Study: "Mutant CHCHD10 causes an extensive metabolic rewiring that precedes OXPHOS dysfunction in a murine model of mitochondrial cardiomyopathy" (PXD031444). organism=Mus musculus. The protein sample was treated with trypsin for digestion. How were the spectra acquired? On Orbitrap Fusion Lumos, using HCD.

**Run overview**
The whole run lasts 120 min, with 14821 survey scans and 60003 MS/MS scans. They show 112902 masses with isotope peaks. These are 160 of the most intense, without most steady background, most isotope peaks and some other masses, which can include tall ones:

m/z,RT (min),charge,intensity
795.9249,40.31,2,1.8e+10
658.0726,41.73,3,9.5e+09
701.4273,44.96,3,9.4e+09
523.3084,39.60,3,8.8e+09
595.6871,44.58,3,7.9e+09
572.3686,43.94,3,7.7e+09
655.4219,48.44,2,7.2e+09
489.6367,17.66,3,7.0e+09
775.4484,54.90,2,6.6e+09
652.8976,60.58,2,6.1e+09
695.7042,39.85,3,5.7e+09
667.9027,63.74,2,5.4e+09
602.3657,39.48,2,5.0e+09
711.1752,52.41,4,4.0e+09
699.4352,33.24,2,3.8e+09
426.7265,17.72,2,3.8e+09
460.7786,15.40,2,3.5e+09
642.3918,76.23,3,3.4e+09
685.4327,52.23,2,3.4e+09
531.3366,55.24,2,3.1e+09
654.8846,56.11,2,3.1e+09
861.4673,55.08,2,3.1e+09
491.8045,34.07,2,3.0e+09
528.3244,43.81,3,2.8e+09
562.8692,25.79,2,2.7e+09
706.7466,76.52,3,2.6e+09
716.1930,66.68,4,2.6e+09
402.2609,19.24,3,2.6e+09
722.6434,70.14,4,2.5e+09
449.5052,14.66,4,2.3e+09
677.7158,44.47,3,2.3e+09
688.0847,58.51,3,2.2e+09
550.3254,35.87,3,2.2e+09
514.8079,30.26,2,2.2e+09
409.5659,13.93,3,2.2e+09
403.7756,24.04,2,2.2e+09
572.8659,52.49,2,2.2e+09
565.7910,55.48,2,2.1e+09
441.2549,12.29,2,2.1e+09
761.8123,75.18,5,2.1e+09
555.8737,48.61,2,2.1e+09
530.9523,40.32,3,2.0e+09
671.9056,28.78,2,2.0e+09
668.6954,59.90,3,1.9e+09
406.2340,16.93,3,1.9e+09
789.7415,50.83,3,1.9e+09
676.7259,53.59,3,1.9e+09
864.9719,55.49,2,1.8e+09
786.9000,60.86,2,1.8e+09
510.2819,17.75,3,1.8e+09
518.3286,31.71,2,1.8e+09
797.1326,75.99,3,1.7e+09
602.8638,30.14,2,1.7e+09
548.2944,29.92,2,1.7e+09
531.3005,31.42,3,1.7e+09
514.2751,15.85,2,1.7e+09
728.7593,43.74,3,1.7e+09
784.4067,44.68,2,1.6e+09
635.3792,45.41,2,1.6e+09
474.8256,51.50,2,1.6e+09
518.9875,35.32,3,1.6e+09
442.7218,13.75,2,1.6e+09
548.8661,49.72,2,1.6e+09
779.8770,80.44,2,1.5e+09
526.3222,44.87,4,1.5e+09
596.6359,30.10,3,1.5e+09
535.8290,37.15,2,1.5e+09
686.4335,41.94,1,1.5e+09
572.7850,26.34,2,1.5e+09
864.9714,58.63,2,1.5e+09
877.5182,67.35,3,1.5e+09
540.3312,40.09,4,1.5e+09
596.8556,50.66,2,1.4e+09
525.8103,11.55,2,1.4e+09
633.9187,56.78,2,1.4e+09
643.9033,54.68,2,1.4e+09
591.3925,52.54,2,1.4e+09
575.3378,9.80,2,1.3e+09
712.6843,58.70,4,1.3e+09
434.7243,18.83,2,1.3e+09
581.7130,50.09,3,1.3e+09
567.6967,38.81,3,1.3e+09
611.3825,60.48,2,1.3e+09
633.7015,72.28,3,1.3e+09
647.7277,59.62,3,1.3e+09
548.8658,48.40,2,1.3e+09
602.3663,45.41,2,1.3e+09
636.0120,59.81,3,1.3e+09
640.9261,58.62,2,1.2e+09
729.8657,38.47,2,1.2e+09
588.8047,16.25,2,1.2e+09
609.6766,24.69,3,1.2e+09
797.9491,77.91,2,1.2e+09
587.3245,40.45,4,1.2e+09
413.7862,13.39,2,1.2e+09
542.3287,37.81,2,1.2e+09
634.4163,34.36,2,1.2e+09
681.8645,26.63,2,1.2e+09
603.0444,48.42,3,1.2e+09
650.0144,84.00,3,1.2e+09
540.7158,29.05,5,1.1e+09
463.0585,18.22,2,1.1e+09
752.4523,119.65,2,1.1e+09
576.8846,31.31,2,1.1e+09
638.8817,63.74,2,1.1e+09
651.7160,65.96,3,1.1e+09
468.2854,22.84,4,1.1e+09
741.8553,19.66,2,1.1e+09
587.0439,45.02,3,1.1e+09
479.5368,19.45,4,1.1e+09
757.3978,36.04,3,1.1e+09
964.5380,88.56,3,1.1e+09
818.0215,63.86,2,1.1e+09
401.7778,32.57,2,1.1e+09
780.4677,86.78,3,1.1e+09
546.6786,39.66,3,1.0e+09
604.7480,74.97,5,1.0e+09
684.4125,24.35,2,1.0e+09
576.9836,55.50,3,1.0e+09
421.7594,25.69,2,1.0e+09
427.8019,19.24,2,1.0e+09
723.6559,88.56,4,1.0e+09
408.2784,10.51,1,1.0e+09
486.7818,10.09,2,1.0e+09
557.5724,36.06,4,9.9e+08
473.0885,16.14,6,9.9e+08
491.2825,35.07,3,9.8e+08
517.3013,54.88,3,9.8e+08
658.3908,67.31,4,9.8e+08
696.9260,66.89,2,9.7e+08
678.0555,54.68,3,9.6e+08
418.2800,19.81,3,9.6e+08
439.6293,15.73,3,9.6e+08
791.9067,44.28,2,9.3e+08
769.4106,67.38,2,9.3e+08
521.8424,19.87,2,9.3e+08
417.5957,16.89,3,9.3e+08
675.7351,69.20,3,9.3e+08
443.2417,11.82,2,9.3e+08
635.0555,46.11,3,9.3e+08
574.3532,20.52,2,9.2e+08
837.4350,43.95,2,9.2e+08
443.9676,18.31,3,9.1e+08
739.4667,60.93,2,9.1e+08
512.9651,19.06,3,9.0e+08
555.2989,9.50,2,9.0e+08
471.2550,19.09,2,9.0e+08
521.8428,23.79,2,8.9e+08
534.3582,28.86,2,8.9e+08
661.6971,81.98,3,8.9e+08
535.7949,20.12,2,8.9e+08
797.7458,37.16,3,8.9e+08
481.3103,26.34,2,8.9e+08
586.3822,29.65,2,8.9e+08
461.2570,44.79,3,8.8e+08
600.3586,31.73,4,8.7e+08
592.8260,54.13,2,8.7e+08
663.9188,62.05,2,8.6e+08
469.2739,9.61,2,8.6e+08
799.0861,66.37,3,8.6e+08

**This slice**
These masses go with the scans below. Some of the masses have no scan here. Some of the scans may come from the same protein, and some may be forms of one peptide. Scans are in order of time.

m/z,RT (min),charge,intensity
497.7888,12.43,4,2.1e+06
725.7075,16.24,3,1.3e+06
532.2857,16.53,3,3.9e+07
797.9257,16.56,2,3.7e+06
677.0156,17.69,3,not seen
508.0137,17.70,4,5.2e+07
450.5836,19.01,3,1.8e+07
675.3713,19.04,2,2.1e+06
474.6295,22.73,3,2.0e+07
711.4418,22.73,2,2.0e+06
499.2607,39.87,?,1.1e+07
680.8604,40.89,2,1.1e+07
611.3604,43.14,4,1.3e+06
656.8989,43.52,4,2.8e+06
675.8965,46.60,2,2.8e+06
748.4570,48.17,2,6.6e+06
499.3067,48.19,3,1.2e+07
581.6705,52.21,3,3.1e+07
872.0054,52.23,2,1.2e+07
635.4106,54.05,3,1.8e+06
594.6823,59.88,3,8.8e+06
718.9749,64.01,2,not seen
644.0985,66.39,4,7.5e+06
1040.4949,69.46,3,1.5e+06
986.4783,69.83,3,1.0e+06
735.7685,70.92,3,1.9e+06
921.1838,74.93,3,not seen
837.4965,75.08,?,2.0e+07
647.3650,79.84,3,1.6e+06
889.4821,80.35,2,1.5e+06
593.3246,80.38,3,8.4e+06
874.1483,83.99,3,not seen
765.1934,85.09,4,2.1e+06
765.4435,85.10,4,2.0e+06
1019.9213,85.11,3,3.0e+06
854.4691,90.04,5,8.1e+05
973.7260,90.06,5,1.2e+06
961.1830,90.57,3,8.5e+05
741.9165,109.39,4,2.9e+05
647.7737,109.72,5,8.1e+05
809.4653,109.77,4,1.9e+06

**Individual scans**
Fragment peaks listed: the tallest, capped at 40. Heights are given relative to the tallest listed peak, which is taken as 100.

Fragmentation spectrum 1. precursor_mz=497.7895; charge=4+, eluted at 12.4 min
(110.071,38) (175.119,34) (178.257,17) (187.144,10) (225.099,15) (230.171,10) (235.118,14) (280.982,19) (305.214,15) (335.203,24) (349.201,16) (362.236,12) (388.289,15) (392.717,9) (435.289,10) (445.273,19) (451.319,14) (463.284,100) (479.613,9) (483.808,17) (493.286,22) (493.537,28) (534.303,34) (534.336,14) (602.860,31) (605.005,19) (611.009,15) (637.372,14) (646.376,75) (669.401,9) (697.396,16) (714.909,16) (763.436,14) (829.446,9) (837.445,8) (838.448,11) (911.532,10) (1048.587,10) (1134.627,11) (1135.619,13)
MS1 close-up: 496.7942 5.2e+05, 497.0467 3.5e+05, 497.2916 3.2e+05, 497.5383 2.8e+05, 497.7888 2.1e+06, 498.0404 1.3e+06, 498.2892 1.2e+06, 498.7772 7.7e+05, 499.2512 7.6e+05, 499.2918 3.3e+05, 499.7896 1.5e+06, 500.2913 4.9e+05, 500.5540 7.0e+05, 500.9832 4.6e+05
ID: [+304.2071]-GTPHSHTK[+304.2071]PYVR
Confidence: 99%
Marked peaks:
b2 463.284
y8^2+ 646.376
H immonium 110.071
y1 175.119
y4 534.303
y7^2+ 602.860
precursor-NH3^4+ 493.537
precursor-H2O^4+ 493.286
b2-H2O 445.273
y5^2+ 483.808
b4^2+ 349.201
y9^2+ 714.909
b4 697.396
internal-HS 225.099
cleaved tag 305.214
internal-PH 235.118
y6^2+ 534.336
y10^2+ 763.436
y8-H2O^2+ 637.372
b1 362.236
a2 435.289
b5^2+ 392.717
a4 669.401

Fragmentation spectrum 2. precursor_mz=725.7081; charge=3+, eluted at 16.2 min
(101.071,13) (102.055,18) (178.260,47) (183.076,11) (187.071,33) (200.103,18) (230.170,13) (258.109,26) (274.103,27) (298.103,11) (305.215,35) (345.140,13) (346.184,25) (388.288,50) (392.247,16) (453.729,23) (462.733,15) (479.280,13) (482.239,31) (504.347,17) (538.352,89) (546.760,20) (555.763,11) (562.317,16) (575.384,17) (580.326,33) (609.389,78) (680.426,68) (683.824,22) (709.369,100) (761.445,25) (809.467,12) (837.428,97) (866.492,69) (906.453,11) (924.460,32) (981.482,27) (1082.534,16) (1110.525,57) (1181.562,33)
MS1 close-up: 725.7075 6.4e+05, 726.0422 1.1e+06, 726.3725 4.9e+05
ID: [+304.2071]-SSTEQSGEAQGEAAK[+304.2071]S
Confidence: 99%
Marked peaks:
b4 709.369
b5 837.428
y2 538.352
y3 609.389
y6 866.492
y4 680.426
b8 1110.525
cleaved tag 305.215
b9 1181.562
b3 580.326
internal-GE 187.071
b6 924.460
b7 981.482
internal-SGE 274.103
internal-EQ 258.109
E immonium 102.055
internal-AQ 200.103
internal-AK[+304.2071] 504.347
internal-AAK[+304.2071] 575.384
b3-H2O 562.317
a8 1082.534
b1 392.247
internal-EQS 345.140
b2 479.280
Q immonium 101.071
y5 809.467
b6-H2O 906.453

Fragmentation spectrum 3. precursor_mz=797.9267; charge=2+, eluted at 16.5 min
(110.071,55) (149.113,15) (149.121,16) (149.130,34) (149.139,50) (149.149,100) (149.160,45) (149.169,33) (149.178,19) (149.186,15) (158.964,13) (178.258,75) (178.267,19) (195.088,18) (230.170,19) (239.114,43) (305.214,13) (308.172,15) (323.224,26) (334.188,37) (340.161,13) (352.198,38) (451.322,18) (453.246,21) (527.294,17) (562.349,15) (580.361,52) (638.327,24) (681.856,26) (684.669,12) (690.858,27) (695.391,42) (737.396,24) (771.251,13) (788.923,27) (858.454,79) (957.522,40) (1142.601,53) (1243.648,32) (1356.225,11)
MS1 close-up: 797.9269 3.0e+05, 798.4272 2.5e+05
ID: ITHTGQVYDEK[+304.2071]
Confidence: 99%
Marked peaks:
y4 858.454
H immonium 110.071
y7 1142.601
y2 580.361
internal-TH 239.114
y3 695.391
y5 957.522
b3 352.198
b3-H2O 334.188
y8 1243.648
precursor-H2O^2+ 788.923
y9^2+ 690.858
y9-H2O^2+ 681.856
b6 638.327
b7 737.396
b4 453.246
y1 451.322
y2-H2O 562.349
internal-THT 340.161
cleaved tag 305.214

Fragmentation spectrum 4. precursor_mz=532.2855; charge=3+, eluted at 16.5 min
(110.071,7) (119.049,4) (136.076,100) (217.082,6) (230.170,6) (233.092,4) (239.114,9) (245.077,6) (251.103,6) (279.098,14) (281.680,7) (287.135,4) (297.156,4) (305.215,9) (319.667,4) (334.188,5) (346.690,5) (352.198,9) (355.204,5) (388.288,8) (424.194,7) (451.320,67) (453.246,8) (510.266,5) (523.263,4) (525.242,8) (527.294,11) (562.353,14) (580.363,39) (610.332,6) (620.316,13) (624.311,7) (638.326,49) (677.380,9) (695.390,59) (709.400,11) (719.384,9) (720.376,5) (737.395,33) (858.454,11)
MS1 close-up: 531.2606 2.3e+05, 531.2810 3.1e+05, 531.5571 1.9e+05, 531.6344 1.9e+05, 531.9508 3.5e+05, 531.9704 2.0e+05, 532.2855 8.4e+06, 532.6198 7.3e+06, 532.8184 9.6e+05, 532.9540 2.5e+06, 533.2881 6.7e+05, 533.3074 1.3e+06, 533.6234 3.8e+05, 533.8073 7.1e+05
The same neutral mass as scan 3, at another charge and at about the same time. Recurring here: scan 3's b3, b4, b6, b7, y1, y2, y3 and y4.
ID: ITHTGQVYDEK[+304.2071]
Confidence: 99%
Marked peaks:
Y immonium 136.076
y1 451.320
y3 695.390
b6 638.326
y2 580.363
b7 737.395
y2-H2O 562.353
internal-YD 279.098
b6-H2O 620.316
y4 858.454
a7 709.400
b7-H2O 719.384
y3-H2O 677.380
cleaved tag 305.215
b3 352.198
internal-TH 239.114
b4 453.246
H immonium 110.071
y2-H2O^2+ 281.680
internal-HTGQ 424.194
a6 610.332
internal-DE-CO 217.082
internal-YD-CO 251.103
internal-DE 245.077
b5 510.266
b3-H2O 334.188
internal-TGQ 287.135
b6^2+ 319.667

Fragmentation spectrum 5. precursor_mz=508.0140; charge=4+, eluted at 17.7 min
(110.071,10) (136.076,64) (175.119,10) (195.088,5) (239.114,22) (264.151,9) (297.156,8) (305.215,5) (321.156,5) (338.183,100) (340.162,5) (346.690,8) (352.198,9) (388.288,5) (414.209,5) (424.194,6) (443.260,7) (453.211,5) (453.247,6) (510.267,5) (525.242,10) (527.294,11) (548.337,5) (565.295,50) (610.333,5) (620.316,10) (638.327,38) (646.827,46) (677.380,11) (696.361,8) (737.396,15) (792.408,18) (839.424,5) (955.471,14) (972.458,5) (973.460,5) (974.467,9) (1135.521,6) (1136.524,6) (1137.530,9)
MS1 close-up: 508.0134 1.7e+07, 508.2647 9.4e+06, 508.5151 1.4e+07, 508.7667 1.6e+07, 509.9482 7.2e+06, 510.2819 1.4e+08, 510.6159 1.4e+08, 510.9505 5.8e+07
Against scan 3, this peptide measures about 434.19 Da heavier. The peaks in common include that scan's b3, b4, b6 and b7.
ID: ITHTGQVYDEK[+304.2071]DYR
Confidence: 99%
Marked peaks:
y2 338.183
Y immonium 136.076
y6^2+ 565.295
y7^2+ 646.827
b6 638.327
internal-TH 239.114
internal-DEK[+304.2071]D 792.408
b7 737.396
internal-DEK[+304.2071] 677.380
b6-H2O 620.316
y1 175.119
H immonium 110.071
b3 352.198
y8^2+ 696.361
y4^2+ 443.260
b4 453.247
internal-HTGQ 424.194
internal-K[+304.2071]D 548.337
b5 510.267
y11^2+ 839.424
a6 610.333
cleaved tag 305.215
y3 453.211
y2-NH3 321.156
internal-THT 340.162

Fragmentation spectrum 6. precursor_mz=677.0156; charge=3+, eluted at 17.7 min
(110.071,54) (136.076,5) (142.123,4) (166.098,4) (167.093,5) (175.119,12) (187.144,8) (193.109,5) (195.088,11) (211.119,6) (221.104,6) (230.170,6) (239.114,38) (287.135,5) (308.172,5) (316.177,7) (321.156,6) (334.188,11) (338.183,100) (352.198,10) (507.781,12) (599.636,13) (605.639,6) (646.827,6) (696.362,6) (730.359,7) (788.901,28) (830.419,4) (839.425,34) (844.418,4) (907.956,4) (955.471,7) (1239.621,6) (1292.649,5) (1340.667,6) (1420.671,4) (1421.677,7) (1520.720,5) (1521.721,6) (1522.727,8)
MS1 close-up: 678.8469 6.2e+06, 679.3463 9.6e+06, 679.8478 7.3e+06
Same neutral mass as scan 5, in a different charge state and at about the same time. Recurring here: scan 5's b3, y1, y2, y7^2+, y8^2+ and y11^2+.
ID: ITHTGQVYDEK[+304.2071]DYR
Confidence: 99%
Marked peaks:
y2 338.183
H immonium 110.071
internal-TH 239.114
y11^2+ 839.425
y10^2+ 788.901
y5^2+ 507.781
y1 175.119
b3-H2O 334.188
b3 352.198
a2 187.144
internal-TH-CO 211.119
y12^3+ 605.639
internal-TH-H2O 221.104
y7^2+ 646.827
y8^2+ 696.362
y2-NH3 321.156
internal-TGQ 287.135
Y immonium 136.076
y7 1292.649
y11-H2O^2+ 830.419
y12^2+ 907.956

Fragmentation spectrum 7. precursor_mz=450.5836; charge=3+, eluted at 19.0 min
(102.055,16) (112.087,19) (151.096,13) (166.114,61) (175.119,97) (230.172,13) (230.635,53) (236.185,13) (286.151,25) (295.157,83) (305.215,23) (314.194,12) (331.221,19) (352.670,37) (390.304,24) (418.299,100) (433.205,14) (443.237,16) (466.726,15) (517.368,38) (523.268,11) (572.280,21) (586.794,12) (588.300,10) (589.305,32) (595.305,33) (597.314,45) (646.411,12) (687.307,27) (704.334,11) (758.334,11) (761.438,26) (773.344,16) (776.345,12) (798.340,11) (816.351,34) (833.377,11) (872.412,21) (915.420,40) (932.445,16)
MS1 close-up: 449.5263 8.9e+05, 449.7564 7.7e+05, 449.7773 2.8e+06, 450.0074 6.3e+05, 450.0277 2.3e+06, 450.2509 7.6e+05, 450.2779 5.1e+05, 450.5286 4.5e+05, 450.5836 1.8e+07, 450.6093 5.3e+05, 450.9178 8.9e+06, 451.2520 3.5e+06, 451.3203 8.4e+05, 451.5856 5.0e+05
ID: [+304.2071]-LVEDEERR
Confidence: 99%
Marked peaks:
b1 418.299
y1 175.119
y4^2+ 295.157
y2^2+ 166.114
y3^2+ 230.635
y7-NH3 915.420
b2 517.368
y5^2+ 352.670
y6-NH3 816.351
y4 589.305
y5-NH3 687.307
b4 761.438
y4-H2O^2+ 286.151
a1 390.304
cleaved tag 305.215
y4-NH3 572.280
R-NH3 immonium 112.087
y2 331.221
E immonium 102.055
y3-NH3 443.237
y7 932.445
y7^2+ 466.726
b3 646.411
y2-NH3 314.194
y5 704.334
y6 833.377

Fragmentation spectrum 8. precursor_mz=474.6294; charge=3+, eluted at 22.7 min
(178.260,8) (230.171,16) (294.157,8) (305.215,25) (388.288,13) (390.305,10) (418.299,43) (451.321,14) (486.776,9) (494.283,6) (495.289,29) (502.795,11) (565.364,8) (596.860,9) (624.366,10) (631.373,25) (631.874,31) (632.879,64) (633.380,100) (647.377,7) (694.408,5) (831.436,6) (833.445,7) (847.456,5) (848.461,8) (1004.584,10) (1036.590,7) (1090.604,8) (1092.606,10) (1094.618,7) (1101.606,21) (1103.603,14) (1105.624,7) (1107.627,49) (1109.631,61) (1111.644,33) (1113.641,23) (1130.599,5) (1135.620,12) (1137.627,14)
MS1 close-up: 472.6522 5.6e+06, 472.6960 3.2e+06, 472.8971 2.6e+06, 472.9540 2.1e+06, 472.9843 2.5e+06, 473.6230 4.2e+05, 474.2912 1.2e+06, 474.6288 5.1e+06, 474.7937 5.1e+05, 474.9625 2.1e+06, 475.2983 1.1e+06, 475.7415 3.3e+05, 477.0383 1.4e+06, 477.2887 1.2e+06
ID: [+304.2071]-LPGRENK[+304.2071]
Confidence: 90%
Marked peaks:
b1 418.299
cleaved tag 305.215
y1 451.321
y6^2+ 502.795
a1 390.305
y6 1004.584
y2 565.364
y6-NH3^2+ 494.283
y3 694.408

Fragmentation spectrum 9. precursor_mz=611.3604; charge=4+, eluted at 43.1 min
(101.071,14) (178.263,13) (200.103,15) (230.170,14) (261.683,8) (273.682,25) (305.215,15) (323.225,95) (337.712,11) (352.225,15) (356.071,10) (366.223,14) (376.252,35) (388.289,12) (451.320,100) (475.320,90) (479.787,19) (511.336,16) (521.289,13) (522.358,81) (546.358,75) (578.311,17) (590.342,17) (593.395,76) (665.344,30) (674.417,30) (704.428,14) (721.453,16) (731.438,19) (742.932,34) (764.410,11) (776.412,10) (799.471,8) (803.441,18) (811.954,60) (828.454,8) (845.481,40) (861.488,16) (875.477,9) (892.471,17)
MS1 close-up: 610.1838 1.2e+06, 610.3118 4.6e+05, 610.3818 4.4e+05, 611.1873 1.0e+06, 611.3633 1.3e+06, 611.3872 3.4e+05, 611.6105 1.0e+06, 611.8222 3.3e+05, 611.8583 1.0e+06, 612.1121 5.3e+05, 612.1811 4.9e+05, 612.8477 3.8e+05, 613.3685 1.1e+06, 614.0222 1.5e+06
ID: [+304.2071]-AVQQNLEETQNK[+304.2071]K[+304.2071]
Confidence: 75%
Marked peaks:
y1 451.320
b2 475.320
b5 845.481
b1 376.252
y7^2+ 742.932
b4 731.438
cleaved tag 305.215
Q immonium 101.071
y8^2+ 799.471
b5-NH3 828.454

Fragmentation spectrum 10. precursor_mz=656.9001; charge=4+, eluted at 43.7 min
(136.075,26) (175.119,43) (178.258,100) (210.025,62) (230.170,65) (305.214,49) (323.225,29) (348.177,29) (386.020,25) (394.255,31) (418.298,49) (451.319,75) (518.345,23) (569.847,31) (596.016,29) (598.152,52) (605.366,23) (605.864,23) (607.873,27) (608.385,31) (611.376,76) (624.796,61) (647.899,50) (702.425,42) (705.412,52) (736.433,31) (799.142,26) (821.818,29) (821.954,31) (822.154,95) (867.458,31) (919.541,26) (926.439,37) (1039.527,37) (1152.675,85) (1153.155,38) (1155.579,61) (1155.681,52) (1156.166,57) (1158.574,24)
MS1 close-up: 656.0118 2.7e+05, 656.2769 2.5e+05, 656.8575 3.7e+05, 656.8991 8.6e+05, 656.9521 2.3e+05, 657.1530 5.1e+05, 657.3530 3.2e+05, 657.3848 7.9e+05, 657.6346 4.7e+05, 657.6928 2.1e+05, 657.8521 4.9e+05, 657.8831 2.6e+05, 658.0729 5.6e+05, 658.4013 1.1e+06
ID: [+304.2071]-LK[+304.2071]GQADYEEVK[+304.2071]K[+304.2071]
Confidence: 90%
Marked peaks:
b6^2+ 611.376
y1 451.319
b1 418.298
cleaved tag 305.214
y6^2+ 702.425
b9^2+ 821.954
y11^3+ 736.433
Y immonium 136.075
b4^2+ 518.345

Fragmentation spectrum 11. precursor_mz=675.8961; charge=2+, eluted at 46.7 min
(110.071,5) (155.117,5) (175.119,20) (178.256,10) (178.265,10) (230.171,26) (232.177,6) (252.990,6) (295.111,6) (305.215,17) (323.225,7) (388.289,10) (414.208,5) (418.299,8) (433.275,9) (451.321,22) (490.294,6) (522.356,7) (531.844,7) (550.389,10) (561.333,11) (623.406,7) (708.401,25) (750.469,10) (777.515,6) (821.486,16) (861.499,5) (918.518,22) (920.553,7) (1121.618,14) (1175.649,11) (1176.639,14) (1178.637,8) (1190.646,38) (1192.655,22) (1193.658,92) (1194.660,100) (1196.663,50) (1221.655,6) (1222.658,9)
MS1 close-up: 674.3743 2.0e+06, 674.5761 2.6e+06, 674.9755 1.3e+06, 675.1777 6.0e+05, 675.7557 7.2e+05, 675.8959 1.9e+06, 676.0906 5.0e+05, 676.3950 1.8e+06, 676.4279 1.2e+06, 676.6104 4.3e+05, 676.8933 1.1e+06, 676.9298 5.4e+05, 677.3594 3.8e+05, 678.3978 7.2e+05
ID: [+304.2071]-QGAFLVNAAR
Confidence: 99%
Marked peaks:
b4 708.401
y9 918.518
y1 175.119
cleaved tag 305.215
b5 821.486
b3 561.333
b1 433.275
b6 920.553
b2 490.294
y8 861.499
y4-NH3 414.208

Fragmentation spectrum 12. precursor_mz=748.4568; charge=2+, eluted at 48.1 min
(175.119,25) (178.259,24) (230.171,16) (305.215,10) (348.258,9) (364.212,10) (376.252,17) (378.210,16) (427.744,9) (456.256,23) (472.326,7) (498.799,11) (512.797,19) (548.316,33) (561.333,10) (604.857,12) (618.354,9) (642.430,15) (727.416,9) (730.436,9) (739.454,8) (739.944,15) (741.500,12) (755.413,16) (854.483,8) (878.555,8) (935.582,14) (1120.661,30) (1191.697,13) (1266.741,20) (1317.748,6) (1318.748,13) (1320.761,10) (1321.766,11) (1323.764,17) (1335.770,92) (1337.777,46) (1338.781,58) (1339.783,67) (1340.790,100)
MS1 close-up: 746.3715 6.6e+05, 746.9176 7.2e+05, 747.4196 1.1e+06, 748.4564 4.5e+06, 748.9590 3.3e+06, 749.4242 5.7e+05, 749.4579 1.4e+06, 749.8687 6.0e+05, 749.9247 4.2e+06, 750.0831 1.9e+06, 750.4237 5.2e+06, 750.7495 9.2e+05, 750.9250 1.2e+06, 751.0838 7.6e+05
ID: [+304.2071]-AGQGHVGLALLR
Confidence: 99%
Marked peaks:
b9^2+ 548.316
y11 1120.661
y1 175.119
b7^2+ 456.256
b8^2+ 512.797
b1 376.252
b5 755.413
y6 642.430
precursor-NH3^2+ 739.944
y9 935.582
y7 741.500
b10^2+ 604.857
cleaved tag 305.215
b3 561.333
a1 348.258
a5 727.416
b4 618.354
b6^2+ 427.744
b6 854.483
y8 878.555
precursor-H2O^2+ 739.454
y4 472.326

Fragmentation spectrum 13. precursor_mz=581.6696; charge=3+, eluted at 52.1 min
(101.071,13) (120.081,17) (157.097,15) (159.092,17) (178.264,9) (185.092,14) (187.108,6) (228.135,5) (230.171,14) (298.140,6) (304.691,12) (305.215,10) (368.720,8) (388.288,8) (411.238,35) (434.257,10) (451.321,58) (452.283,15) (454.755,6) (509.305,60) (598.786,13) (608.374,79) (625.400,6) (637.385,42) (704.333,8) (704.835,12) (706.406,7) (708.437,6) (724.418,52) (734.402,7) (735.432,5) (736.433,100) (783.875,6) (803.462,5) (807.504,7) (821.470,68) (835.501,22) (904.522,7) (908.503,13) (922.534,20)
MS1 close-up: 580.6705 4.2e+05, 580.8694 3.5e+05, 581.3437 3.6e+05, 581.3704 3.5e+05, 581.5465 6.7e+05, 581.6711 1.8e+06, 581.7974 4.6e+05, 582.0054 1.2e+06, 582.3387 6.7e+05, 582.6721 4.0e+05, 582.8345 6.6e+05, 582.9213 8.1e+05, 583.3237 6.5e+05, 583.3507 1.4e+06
ID: [+304.2071]-FGVQVSPSGEK[+304.2071]
Confidence: 99%
Marked peaks:
b4 736.433
b3 608.374
y5 821.470
b2 509.305
y1 451.321
y4 724.418
y3 637.385
y5^2+ 411.238
b5 835.501
b6 922.534
F immonium 120.081
internal-GV 157.097
b1 452.283
internal-SP 185.092
y6 908.503
Q immonium 101.071
cleaved tag 305.215
b6-H2O 904.522
a5 807.504
y4-H2O 706.406
y6^2+ 454.755
a4 708.437
internal-VS 187.108
internal-VQ 228.135
y5-H2O 803.462

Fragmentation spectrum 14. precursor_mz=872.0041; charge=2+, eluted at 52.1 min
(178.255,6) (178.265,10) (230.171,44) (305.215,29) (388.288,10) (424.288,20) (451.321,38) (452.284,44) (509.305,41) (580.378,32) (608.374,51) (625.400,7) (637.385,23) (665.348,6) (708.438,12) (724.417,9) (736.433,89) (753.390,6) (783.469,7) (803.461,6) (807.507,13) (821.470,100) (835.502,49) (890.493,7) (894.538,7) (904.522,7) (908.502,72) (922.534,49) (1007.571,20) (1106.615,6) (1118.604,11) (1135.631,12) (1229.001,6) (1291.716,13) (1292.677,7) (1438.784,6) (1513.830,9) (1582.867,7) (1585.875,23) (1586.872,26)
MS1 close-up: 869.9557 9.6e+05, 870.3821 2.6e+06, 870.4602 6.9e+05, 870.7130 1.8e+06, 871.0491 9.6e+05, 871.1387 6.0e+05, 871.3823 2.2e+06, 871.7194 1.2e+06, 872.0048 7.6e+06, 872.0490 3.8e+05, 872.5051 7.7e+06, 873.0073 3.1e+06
The same neutral mass as scan 13, at another charge and at about the same time. Shared peaks include that scan's b4, b5, b6, y1, y3, y4, y5 and y6.
ID: [+304.2071]-FGVQVSPSGEK[+304.2071]
Confidence: 99%
Marked peaks:
y5 821.470
b4 736.433
y6 908.502
b3 608.374
b6 922.534
b5 835.502
b1 452.284
b2 509.305
y1 451.321
a3 580.378
cleaved tag 305.215
y3 637.385
y7 1007.571
a1 424.288
y10 1291.716
a5 807.507
y8 1135.631
a4 708.438
y8-NH3 1118.604
y4 724.417
y6-H2O 890.493
a6 894.538
b10 1292.677
b6-H2O 904.522
y5-H2O 803.461
b8 1106.615

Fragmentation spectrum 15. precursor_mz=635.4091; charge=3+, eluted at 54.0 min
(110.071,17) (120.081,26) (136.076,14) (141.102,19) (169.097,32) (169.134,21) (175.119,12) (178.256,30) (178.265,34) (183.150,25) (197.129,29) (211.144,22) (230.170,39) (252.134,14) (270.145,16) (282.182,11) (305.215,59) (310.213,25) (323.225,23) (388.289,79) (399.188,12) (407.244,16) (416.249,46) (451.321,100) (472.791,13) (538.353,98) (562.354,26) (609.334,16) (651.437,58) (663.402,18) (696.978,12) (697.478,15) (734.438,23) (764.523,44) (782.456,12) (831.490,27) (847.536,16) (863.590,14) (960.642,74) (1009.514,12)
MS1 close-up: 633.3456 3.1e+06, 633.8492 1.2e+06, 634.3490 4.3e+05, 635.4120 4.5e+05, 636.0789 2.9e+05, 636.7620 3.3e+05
ID: LPATEK[+304.2071]PVLLSK[+304.2071]
Confidence: 99%
Marked peaks:
y1 451.321
y2 538.353
y6 960.642
cleaved tag 305.215
y3 651.437
y4 764.523
internal-PA 169.097
internal-PV 197.129
internal-PATEK[+304.2071] 831.490
internal-EK[+304.2071] 562.354
a2 183.150
internal-PVL 310.213
internal-ATEK[+304.2071] 734.438
b2 211.144
internal-PV-CO 169.134
internal-PA-CO 141.102
internal-TEK[+304.2071] 663.402
internal-PAT 270.145
y10^2+ 847.536
y7^2+ iso1 697.478
y5 863.590
internal-PAT-H2O 252.134
b6^2+ 472.791
y7^2+ 696.978
internal-PATE 399.188
b3 282.182

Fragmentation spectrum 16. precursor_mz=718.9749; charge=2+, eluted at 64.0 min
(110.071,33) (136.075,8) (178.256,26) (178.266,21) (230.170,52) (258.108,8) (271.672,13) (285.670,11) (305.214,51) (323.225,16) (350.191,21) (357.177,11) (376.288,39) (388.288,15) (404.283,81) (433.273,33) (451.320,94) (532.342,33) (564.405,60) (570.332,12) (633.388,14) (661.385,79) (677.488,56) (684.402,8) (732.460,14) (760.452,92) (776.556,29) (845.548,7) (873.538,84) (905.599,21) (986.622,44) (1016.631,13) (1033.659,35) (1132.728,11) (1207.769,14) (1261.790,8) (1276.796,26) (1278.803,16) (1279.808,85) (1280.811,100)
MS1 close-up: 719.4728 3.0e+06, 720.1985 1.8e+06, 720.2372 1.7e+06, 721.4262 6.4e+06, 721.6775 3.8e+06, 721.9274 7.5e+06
ID: [+304.2071]-VQEVLLK[+304.2071]
Confidence: 95%
Marked peaks:
y1 451.320
b4 760.452
b5 873.538
b1 404.283
b3 661.385
y2 564.405
y3 677.488
cleaved tag 305.214
b6 986.622
a1 376.288
y6 1033.659
b2 532.342
y4 776.556
y5 905.599
a4 732.460
a3 633.388
y6-NH3 1016.631
internal-QEV 357.177
internal-QE 258.108
a5 845.548

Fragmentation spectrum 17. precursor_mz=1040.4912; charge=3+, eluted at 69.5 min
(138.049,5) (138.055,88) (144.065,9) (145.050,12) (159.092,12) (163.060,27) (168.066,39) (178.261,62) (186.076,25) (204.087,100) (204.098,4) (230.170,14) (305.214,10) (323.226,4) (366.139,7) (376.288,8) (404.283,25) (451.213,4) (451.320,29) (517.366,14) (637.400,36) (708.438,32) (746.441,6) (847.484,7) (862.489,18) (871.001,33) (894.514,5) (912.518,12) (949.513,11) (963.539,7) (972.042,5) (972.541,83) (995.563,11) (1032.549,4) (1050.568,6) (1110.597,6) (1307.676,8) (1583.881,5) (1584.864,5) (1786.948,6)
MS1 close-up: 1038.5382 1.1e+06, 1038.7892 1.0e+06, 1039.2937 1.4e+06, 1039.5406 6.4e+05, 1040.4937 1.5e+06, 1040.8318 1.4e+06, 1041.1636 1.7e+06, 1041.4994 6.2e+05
ID: [+304.2071]-VIN[+1378.4757]DTWAWK[+304.2071]
Confidence: 90%
Marked peaks:
oxonium HexNAc 204.087
oxonium HexNAc fragment 138.055
Y1^2+ 972.541
oxonium HexNAc-2H2O 168.066
y2 637.400
Y0^2+ 871.001
y3 708.438
y1 451.320
b1 404.283
oxonium HexNAc-H2O 186.076
b2 517.366
W immonium 159.092
y5 995.563
cleaved tag 305.214
oxonium HexNAc fragment 144.065
a1 376.288
oxonium HexHexNAc 366.139
b5 847.484
y6 1110.597
b4 746.441
y4 894.514

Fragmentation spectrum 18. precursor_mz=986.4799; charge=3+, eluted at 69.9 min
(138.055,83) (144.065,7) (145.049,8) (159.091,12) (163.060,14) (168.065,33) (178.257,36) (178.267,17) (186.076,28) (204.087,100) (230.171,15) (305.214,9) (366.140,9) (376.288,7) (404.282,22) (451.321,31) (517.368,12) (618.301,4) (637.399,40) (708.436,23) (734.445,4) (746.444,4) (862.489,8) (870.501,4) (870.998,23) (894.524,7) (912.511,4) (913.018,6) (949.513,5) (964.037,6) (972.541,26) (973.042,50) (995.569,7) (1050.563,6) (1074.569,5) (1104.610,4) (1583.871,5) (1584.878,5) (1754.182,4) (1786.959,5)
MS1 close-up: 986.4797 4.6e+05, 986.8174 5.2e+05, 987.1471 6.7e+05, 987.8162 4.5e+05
ID: [+304.2071]-VIN[+1216.4229]DTWAWK[+304.2071]
Confidence: 90%
Marked peaks:
oxonium HexNAc 204.087
oxonium HexNAc fragment 138.055
Y1^2+ iso1 973.042
y2 637.399
oxonium HexNAc-2H2O 168.065
y1 451.321
oxonium HexNAc-H2O 186.076
Y1^2+ 972.541
Y0^2+ 870.998
y3 708.436
b1 404.282
b2 517.368
W immonium 159.091
cleaved tag 305.214
oxonium HexHexNAc 366.140
oxonium HexNAc fragment 144.065
y4 894.524
y5 995.569
a1 376.288
b7 1104.610
b4 746.444

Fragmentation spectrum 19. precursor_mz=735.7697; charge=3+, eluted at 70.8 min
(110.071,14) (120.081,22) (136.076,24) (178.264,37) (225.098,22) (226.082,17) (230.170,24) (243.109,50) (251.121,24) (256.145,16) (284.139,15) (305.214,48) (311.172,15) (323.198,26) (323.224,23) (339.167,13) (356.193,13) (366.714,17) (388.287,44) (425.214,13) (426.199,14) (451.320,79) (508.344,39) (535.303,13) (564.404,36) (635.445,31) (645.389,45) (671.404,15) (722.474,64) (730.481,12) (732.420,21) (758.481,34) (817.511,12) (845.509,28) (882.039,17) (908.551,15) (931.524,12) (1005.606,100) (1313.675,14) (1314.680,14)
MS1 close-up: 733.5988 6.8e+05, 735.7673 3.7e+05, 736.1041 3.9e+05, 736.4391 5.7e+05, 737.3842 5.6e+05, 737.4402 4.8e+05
ID: QNISPDK[+304.2071]IPWSALK[+304.2071]
Confidence: 99%
Marked peaks:
y6 1005.606
y1 451.320
y4 722.474
b2 243.109
cleaved tag 305.214
internal-PDK[+304.2071] 645.389
y2 564.404
y3 635.445
b2-H2O 225.098
internal-SPDK[+304.2071] 732.420
y10^2+ 882.039
b2-NH3 226.082
internal-PW-CO 256.145
internal-PW 284.139
y5 908.551
b4-NH3 426.199
b4-H2O 425.214
b3 356.193
b3-NH3 339.167
b7-H2O^2+ 535.303

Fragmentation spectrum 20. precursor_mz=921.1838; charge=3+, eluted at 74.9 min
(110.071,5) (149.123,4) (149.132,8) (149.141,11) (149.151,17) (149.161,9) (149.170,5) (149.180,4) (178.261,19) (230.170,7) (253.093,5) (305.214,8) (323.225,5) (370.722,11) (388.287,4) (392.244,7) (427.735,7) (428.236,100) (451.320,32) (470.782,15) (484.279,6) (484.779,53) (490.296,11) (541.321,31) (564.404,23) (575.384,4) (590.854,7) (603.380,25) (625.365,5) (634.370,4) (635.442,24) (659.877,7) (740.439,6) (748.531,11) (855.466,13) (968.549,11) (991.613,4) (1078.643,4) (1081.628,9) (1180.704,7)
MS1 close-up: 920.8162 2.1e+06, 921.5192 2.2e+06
ID: [+304.2071]-NAIHDILVSSASGNSNELALK[+304.2071]
Confidence: 99%
Marked peaks:
b5^2+ 428.236
b6^2+ 484.779
y1 451.320
b7^2+ 541.321
b3 603.380
y3 635.442
y2 564.404
b5 855.466
b6 968.549
b4^2+ 370.722
b2 490.296
y4 748.531
b7 1081.628
cleaved tag 305.214
b8 1180.704
b8^2+ 590.854
b4 740.439
internal-HD 253.093
H immonium 110.071
a3 575.384
y7 1078.643
y6 991.613
b9^2+ 634.370

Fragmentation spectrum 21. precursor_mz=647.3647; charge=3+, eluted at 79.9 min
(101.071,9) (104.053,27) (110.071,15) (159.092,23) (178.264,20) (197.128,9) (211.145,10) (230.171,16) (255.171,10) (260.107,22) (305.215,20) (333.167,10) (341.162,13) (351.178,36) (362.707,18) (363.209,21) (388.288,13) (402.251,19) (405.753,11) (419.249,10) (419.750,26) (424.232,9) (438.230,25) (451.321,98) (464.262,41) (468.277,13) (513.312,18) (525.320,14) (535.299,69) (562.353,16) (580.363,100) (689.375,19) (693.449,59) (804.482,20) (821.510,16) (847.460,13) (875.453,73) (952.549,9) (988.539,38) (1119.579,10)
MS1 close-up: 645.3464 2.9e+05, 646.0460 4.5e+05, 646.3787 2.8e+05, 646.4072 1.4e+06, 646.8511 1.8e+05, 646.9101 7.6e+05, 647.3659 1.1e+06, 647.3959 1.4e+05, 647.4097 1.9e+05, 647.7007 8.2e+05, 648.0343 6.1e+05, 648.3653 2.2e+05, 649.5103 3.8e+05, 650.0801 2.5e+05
ID: NVHLAPGWLMQLEK[+304.2071]
Confidence: 99%
Marked peaks:
y2 580.363
y1 451.321
b8 875.453
b5 535.299
y3 693.449
b4 464.262
b9 988.539
b3 351.178
M immonium 104.053
b8^2+ 438.230
W immonium 159.092
internal-MQ 260.107
y4-NH3 804.482
cleaved tag 305.215
b7 689.375
y4-H2O^2+ 402.251
y2-H2O 562.353
y4 821.510
H immonium 110.071
internal-PGW 341.162
a8 847.460
b3-H2O 333.167
b10 1119.579
Q immonium 101.071
y5 952.549

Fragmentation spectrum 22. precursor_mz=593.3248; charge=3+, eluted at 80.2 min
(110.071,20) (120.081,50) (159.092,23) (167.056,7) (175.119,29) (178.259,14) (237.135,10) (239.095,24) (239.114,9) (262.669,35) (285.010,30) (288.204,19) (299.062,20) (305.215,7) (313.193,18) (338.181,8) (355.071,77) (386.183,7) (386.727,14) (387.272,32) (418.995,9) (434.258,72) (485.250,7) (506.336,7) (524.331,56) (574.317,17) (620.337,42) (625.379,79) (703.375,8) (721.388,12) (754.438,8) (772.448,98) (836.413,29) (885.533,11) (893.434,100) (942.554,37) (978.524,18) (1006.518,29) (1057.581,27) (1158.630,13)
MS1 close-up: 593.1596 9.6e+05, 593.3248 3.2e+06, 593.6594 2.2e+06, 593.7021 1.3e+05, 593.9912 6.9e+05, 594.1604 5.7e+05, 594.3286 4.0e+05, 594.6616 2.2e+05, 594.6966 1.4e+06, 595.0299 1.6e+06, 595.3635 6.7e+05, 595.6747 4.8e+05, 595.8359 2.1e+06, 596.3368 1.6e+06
ID: [+304.2071]-EWTDGLFTHVLR
Confidence: 99%
Marked peaks:
b5 893.434
y6 772.448
y5 625.379
b1 434.258
y4 524.331
F immonium 120.081
b2 620.337
y8 942.554
y4^2+ 262.669
y3 387.272
y1 175.119
b4 836.413
b6 1006.518
y9 1057.581
W immonium 159.092
H immonium 110.071
y2 288.204
y5^2+ 313.193
a6 978.524
y6^2+ 386.727
y10 1158.630
b3 721.388
y7 885.533
internal-HV 237.135
internal-TH 239.114
internal-THV 338.181
y6-H2O 754.438
b3-H2O 703.375
internal-FTH 386.183
internal-FTHV 485.250
cleaved tag 305.215

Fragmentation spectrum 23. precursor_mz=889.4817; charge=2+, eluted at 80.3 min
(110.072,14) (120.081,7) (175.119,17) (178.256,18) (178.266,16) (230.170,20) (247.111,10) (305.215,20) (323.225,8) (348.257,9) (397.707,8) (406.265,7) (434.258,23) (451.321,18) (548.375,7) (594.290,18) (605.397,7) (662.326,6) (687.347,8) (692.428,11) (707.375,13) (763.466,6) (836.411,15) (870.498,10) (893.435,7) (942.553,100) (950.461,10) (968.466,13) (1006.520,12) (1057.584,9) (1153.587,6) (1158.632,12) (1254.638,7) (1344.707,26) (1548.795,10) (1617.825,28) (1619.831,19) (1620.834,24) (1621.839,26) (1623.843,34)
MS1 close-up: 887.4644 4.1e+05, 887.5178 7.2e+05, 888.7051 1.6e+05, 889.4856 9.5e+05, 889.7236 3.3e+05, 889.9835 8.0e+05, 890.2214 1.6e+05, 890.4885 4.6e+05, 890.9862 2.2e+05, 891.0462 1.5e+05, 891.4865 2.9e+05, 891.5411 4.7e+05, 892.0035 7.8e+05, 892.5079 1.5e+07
Same neutral mass as scan 22, in a different charge state and at about the same time. Shared peaks include that scan's b1, b4, b5, b6, y1, y8, y9 and y10.
ID: [+304.2071]-EWTDGLFTHVLR
Confidence: 99%
Marked peaks:
y8 942.553
y11 1344.707
b1 434.258
cleaved tag 305.215
y1 175.119
b4 836.411
H immonium 110.072
y10 1158.632
b6 1006.520
y9 1057.584
b9-H2O^2+ 687.347
F immonium 120.081
b8 1254.638
a1 406.265
b5 893.435
b7 1153.587

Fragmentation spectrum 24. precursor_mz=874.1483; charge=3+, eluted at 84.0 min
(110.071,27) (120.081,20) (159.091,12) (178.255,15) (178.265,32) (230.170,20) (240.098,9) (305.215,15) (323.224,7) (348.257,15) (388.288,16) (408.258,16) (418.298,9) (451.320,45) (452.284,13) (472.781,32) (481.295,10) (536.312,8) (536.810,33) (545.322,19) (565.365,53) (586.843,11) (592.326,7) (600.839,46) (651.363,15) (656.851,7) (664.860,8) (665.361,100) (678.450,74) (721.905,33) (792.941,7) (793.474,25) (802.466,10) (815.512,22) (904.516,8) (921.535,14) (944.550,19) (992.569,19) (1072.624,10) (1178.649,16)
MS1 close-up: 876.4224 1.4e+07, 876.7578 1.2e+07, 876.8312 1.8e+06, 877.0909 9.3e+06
ID: [+304.2071]-FLLHEQQELWAQDLNK[+304.2071]
Confidence: 99%
Marked peaks:
b8^2+ 665.361
b3 678.450
b2 565.365
b7^2+ 600.839
y1 451.320
b9^2+ 721.905
b6^2+ 536.810
b5^2+ 472.781
H immonium 110.071
y4 793.474
b4 815.512
F immonium 120.081
y6 992.569
b5 944.550
y7 1178.649
b4^2+ 408.258
cleaved tag 305.215
y5 921.535
b1 452.284
W immonium 159.091
b6 1072.624
y5-NH3 904.516
b7-NH3^2+ 592.326
b8-NH3^2+ 656.851

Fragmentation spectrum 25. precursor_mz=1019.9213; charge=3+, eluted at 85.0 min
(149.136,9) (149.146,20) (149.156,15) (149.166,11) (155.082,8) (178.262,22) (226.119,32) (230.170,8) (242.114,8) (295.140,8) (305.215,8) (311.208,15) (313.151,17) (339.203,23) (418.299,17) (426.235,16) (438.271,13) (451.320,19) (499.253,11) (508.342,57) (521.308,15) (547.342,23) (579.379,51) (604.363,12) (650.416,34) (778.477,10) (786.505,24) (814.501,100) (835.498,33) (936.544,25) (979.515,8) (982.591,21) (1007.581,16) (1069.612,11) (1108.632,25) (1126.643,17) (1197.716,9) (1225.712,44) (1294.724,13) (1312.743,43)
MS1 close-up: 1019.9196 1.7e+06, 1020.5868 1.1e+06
ID: [+304.2071]-LEGPLPASGVSPGAIVTVTATGQAAGK[+304.2071]
Confidence: 99%
Marked peaks:
b5 814.501
y2 508.342
y3 579.379
b10 1225.712
b11 1312.743
y4 650.416
y6 835.498
internal-PGA 226.119
y7 936.544
y9 1108.632
a5 786.505
internal-PGAI 339.203
b2 547.342
b7 982.591
y1 451.320
b9 1126.643
b1 418.299
internal-PASG 313.151
y8 1007.581
internal-PGAIV 438.271
b11-H2O 1294.724
b3 604.363
internal-PASGVS 499.253
b8 1069.612
y5 778.477
a10 1197.716
internal-SPG 242.114
cleaved tag 305.215
internal-GP 155.082

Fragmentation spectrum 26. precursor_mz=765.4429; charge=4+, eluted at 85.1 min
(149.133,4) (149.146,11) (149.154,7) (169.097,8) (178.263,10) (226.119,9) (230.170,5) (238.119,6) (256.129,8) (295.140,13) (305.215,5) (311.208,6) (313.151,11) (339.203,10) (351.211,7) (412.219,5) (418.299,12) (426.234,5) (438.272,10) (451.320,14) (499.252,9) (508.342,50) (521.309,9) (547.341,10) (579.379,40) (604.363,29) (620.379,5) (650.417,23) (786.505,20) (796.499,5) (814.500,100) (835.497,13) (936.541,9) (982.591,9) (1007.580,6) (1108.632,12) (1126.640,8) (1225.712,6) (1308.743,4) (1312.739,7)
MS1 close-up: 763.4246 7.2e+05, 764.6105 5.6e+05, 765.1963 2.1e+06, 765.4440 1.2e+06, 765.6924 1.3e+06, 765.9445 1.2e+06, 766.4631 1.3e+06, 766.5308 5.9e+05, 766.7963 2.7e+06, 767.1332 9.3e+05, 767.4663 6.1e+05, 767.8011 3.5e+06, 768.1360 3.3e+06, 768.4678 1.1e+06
ID: [+304.2071]-LEGPLPASGVSPGAIVTVTATGQAAGK[+304.2071] via the M+1 peak
Confidence: 99%
Marked peaks:
b5 814.500
y2 508.342
y3 579.379
b3 604.363
y4 650.417
a5 786.505
y1 451.320
y6 835.497
b1 418.299
y9 1108.632
internal-PASG 313.151
b2 547.341
internal-PGAI 339.203
internal-PGAIV 438.272
internal-PGA 226.119
y7 936.541
b7 982.591
internal-PASGVS 499.252
internal-PA 169.097
b9 1126.640
internal-PAS 256.129
b11 1312.739
b10 1225.712
y8 1007.580
internal-PAS-H2O 238.119
internal-PASGV 412.219
cleaved tag 305.215
y11 1308.743

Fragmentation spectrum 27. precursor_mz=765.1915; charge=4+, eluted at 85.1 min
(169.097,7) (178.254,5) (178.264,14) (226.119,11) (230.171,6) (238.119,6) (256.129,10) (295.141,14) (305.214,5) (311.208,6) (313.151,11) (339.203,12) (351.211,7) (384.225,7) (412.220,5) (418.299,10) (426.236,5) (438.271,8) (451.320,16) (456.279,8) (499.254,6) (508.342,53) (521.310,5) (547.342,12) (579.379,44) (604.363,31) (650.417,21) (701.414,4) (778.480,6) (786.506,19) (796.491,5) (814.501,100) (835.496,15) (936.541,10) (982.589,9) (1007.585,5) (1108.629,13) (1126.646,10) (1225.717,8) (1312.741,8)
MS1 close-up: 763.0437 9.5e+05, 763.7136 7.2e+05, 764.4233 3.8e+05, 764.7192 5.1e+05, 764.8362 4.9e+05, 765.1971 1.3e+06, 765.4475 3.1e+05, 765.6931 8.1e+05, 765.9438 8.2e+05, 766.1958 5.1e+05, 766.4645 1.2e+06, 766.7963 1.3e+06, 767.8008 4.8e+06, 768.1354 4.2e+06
The same neutral mass as scan 25, at another charge and at about the same time. Shared peaks include scan 25's y2, y3, y4, y5, y6, y7, y8 and y9.
ID: [+304.2071]-LEGPLPASGVSPGAIVTVTATGQAAGK[+304.2071]
Confidence: 99%
Marked peaks:
b5 814.501
y2 508.342
y3 579.379
b3 604.363
y4 650.417
a5 786.506
y1 451.320
y6 835.496
y9 1108.629
b2 547.342
internal-PGAI 339.203
internal-PASG 313.151
internal-PGA 226.119
y7 936.541
b9 1126.646
b1 418.299
internal-PAS 256.129
b7 982.589
internal-PGAIV 438.271
b10 1225.717
b11 1312.741
internal-PA 169.097
internal-PAS-H2O 238.119
internal-PASGVS 499.254
y5 778.480
internal-PASGV 412.220
b5-H2O 796.491
cleaved tag 305.214
y8 1007.585
b4 701.414

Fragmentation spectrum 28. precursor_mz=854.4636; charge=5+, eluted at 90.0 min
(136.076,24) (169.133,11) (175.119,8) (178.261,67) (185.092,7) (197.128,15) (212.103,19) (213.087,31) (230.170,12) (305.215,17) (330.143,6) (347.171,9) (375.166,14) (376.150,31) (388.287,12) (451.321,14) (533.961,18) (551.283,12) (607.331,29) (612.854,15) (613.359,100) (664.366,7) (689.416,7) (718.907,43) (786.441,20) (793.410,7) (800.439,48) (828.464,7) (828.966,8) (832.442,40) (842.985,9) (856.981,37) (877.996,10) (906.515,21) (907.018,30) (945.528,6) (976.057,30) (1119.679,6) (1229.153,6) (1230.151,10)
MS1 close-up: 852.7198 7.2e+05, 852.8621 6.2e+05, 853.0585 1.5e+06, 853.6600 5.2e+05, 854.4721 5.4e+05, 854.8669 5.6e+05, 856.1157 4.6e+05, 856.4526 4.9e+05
ID: [+304.2071]-MDLEK[+304.2071]PNYIVPDYMPVVYDK[+304.2071]LPQPPTHR
Confidence: 90%
Marked peaks:
b5^2+ 613.359
b8^2+ 800.439
b7^2+ 718.907
y7 832.442
b9^2+ 856.981
internal-PD 213.087
internal-PDY 376.150
y14^2+ 976.057
b10^2+ iso1 907.018
y5 607.331
Y immonium 136.076
b10^2+ 906.515
internal-PN 212.103
cleaved tag 305.215
internal-VP 197.128
internal-PNY 375.166
b2 551.283
internal-VP-CO 169.133
y12^2+ 877.996
y11^2+ iso1 828.966
y1 175.119
b3 664.366
internal-PD-CO 185.092
y9^2+ 689.416
y11^2+ 828.464
b4 793.410
y8 945.528
y18^2+ 1229.153

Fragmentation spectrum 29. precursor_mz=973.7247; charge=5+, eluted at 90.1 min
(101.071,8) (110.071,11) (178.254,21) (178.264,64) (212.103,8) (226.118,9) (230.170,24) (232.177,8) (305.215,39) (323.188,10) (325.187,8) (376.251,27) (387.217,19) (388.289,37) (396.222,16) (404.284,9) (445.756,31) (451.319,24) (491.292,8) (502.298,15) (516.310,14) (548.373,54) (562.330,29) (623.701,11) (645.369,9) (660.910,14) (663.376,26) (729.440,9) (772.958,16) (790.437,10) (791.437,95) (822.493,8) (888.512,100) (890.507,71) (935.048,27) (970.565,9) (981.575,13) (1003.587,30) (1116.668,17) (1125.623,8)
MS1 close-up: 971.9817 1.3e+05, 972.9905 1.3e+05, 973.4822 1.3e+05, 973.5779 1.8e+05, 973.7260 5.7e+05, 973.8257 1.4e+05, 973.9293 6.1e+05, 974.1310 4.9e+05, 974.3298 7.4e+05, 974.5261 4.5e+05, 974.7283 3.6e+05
ID: [+304.2071]-AWTQVLLGQAEDK[+304.2071]AEVDMDTDAPQVSHK[+304.2071]PGGEPK[+304.2071]
Confidence: 90%
Marked peaks:
y6 888.512
b4 791.437
b5 890.507
y2 548.373
cleaved tag 305.215
b6 1003.587
b2 562.330
b1 376.251
y12^2+ 935.048
b3 663.376
y1 451.319
b7 1116.668
y9^2+ 772.958
internal-APQV 396.222
y7^2+ 660.910
internal-PQVSHK[+304.2071] 981.575
H immonium 110.071
y12^3+ 623.701
internal-PQ 226.118
y13^2+ 970.565
b3-H2O 645.369
y8^2+ 729.440
internal-PGG 212.103
y10^2+ 822.493
Q immonium 101.071
internal-PQV 325.187

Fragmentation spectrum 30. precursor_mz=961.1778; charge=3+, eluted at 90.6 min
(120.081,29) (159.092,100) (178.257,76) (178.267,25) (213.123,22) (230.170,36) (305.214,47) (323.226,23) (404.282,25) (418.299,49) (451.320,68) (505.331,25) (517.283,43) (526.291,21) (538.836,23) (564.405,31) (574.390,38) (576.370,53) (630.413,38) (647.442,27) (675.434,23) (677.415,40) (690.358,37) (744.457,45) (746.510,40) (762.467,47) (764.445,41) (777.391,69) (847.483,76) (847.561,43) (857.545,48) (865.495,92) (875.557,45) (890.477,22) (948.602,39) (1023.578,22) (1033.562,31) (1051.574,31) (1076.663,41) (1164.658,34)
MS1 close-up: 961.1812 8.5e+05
ID: [+304.2071]-LSATSTWLEDEGFGATTVM[+15.9949]LK[+304.2071]
Confidence: 99%
Marked peaks:
W immonium 159.092
b6 865.495
b6-H2O 847.483
y1 451.320
b3 576.370
b1 418.299
cleaved tag 305.214
y5-CH4SO 847.561
b5 764.445
y8-CH4SO 1076.663
y4-CH4SO 746.510
b4 677.415
y6-CH4SO 948.602
b8 1164.658
y2 564.405
b7 1051.574
b7-H2O 1033.562
F immonium 120.081
y3-CH4SO 647.442
b2 505.331
a7 1023.578

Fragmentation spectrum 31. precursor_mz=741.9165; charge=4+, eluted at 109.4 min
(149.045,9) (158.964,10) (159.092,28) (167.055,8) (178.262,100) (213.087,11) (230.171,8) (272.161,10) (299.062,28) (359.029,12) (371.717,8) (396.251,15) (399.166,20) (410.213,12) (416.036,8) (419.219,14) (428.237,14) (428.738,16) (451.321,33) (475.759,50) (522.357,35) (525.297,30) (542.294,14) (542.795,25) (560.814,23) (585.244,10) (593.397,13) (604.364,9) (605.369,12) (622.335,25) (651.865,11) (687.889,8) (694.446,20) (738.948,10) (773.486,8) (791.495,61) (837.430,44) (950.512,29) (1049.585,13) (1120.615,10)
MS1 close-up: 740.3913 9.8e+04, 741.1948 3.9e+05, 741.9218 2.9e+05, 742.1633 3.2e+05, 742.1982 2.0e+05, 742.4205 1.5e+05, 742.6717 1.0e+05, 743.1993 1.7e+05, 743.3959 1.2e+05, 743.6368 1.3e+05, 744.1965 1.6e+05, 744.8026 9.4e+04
ID: [+304.2071]-TSESQLVAVTAVVPDWWPTAAK[+304.2071]
Confidence: 90%
Marked peaks:
y5 791.495
b5 837.430
y2 522.357
y1 451.321
b6 950.512
W immonium 159.092
b3 622.335
y4 694.446
internal-PDW 399.166
y5^2+ 396.251
b7 1049.585
y3 593.397
internal-PD 213.087
internal-AVT 272.161
b8 1120.615
internal-PDWW 585.244
y5-H2O 773.486

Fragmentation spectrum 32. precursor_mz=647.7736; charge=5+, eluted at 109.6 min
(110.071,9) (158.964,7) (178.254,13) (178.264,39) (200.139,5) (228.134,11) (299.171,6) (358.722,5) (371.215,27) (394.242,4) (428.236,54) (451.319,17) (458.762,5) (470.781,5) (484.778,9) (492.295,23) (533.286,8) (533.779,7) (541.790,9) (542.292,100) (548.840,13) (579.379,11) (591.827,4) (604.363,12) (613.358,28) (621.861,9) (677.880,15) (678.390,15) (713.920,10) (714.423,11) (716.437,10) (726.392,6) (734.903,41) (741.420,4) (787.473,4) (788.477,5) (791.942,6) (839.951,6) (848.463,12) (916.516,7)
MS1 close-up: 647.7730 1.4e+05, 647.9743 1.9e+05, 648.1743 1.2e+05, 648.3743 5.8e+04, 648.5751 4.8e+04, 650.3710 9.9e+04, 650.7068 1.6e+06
ID: [+304.2071]-MK[+304.2071]DLEENLNIAINVIEAHQK[+304.2071]
Confidence: 99%
Marked peaks:
b7^2+ 734.903
b5^2+ 613.358
b3^2+ 492.295
y1 451.319
b6^2+ 677.880
b4^2+ 548.840
b9^2+ 848.463
y2 579.379
internal-NL 228.134
y10^2+ iso1 714.423
y3 716.437
y10^2+ 713.920
y8^2+ 621.861
H immonium 110.071
y5 916.516
internal-NIA 299.171
b7-NH3^2+ 726.392
b9-NH3^2+ 839.951
internal-NL-CO 200.139
y5^2+ 458.762
y3^2+ 358.722
y4 787.473
y4^2+ 394.242

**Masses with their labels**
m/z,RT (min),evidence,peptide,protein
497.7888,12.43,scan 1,[+304.2071]-GTPHSHTK[+304.2071]PYVR,Rpl18
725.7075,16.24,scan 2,[+304.2071]-SSTEQSGEAQGEAAK[+304.2071]S,Pkia
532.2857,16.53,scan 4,ITHTGQVYDEK[+304.2071],Ndufs6
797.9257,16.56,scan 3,ITHTGQVYDEK[+304.2071],Ndufs6
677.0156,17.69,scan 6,ITHTGQVYDEK[+304.2071]DYR,Ndufs6
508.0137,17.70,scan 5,ITHTGQVYDEK[+304.2071]DYR,Ndufs6
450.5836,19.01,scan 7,[+304.2071]-LVEDEERR,Dync1h1
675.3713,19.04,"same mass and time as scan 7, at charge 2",[+304.2071]-LVEDEERR,Dync1h1
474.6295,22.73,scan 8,[+304.2071]-LPGRENK[+304.2071],Rpl18
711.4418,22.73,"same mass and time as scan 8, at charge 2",[+304.2071]-LPGRENK[+304.2071],Rpl18
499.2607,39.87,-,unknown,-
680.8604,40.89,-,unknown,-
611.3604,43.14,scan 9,[+304.2071]-AVQQNLEETQNK[+304.2071]K[+304.2071] (uncertain),-
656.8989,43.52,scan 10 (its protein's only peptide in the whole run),[+304.2071]-LK[+304.2071]GQADYEEVK[+304.2071]K[+304.2071],Cux1 (rests on one peptide)
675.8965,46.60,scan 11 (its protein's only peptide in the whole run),[+304.2071]-QGAFLVNAAR,Ctbp2 (rests on one peptide)
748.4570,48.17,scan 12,[+304.2071]-AGQGHVGLALLR,Iba57
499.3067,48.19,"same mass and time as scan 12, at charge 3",[+304.2071]-AGQGHVGLALLR,Iba57
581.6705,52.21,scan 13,[+304.2071]-FGVQVSPSGEK[+304.2071],Ndufs6
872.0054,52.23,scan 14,[+304.2071]-FGVQVSPSGEK[+304.2071],Ndufs6
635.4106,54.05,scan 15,LPATEK[+304.2071]PVLLSK[+304.2071],Hyou1
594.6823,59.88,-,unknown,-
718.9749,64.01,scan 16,[+304.2071]-VQEVLLK[+304.2071],Hyou1
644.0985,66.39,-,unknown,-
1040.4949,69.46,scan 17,[+304.2071]-VIN[+1378.4757]DTWAWK[+304.2071],Hyou1
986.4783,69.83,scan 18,[+304.2071]-VIN[+1216.4229]DTWAWK[+304.2071],Hyou1
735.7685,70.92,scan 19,QNISPDK[+304.2071]IPWSALK[+304.2071],Dync1h1
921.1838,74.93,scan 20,[+304.2071]-NAIHDILVSSASGNSNELALK[+304.2071],Pkia
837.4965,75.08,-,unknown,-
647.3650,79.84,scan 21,NVHLAPGWLMQLEK[+304.2071],Dync1h1
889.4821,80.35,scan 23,[+304.2071]-EWTDGLFTHVLR,Dync1h1
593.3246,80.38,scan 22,[+304.2071]-EWTDGLFTHVLR,Dync1h1
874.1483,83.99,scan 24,[+304.2071]-FLLHEQQELWAQDLNK[+304.2071],Plcg2
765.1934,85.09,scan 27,[+304.2071]-LEGPLPASGVSPGAIVTVTATGQAAGK[+304.2071],Iba57
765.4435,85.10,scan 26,[+304.2071]-LEGPLPASGVSPGAIVTVTATGQAAGK[+304.2071] via the M+1 peak,Iba57
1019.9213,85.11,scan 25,[+304.2071]-LEGPLPASGVSPGAIVTVTATGQAAGK[+304.2071],Iba57
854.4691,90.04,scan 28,[+304.2071]-MDLEK[+304.2071]PNYIVPDYMPVVYDK[+304.2071]LPQPPTHR,Dync1h1
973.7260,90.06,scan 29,[+304.2071]-AWTQVLLGQAEDK[+304.2071]AEVDMDTDAPQVSHK[+304.2071]PGGEPK[+304.2071],Dync1h1
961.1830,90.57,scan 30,[+304.2071]-LSATSTWLEDEGFGATTVM[+15.9949]LK[+304.2071],Hyou1
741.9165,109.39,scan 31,[+304.2071]-TSESQLVAVTAVVPDWWPTAAK[+304.2071],Iba57
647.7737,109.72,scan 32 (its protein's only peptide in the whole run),[+304.2071]-MK[+304.2071]DLEENLNIAINVIEAHQK[+304.2071],Atxn10 (rests on one peptide)
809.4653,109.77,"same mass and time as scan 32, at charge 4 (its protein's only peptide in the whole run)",[+304.2071]-MK[+304.2071]DLEENLNIAINVIEAHQK[+304.2071],Atxn10 (rests on one peptide)

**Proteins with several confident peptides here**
- Scans 1 and 8: 2 peptides of Large ribosomal subunit protein eL18 (Rpl18, P35980). These scans cover residues 72-78 and 157-168 of its 188 residues.
- Scans 2 and 20: 2 peptides of cAMP-dependent protein kinase inhibitor alpha (Pkia, P63248). These scans cover residues 21-41 and 59-74 of its 76 residues.
- Scans 3, 4, 5, 6, 13 and 14: 3 peptides of NADH dehydrogenase [ubiquinone] iron-sulfur protein 6, mitochondrial (Ndufs6, P52503). These scans cover residues 20-44 of its 116 residues.
- Scans 7, 19, 21, 22, 23, 28 and 29: 6 peptides of Cytoplasmic dynein 1 heavy chain 1 (Dync1h1, Q9JHU4). These scans cover residues 919-952, 2272-2283, 2835-2842, 3111-3138, 4096-4109 and 4229-4242 of its 4644 residues.
- Scans 12, 25, 26, 27 and 31: 3 peptides of Iron-sulfur cluster assembly factor IBA57, mitochondrial (Iba57, Q8CAK1). These scans cover residues 285-311, 314-325 and 337-358 of its 358 residues.
- Scans 15, 16, 17, 18 and 30: 4 peptides of Hypoxia up-regulated protein 1 (Hyou1, Q9JKR6). These scans cover residues 392-398, 775-795, 860-868 and 878-889 of its 999 residues.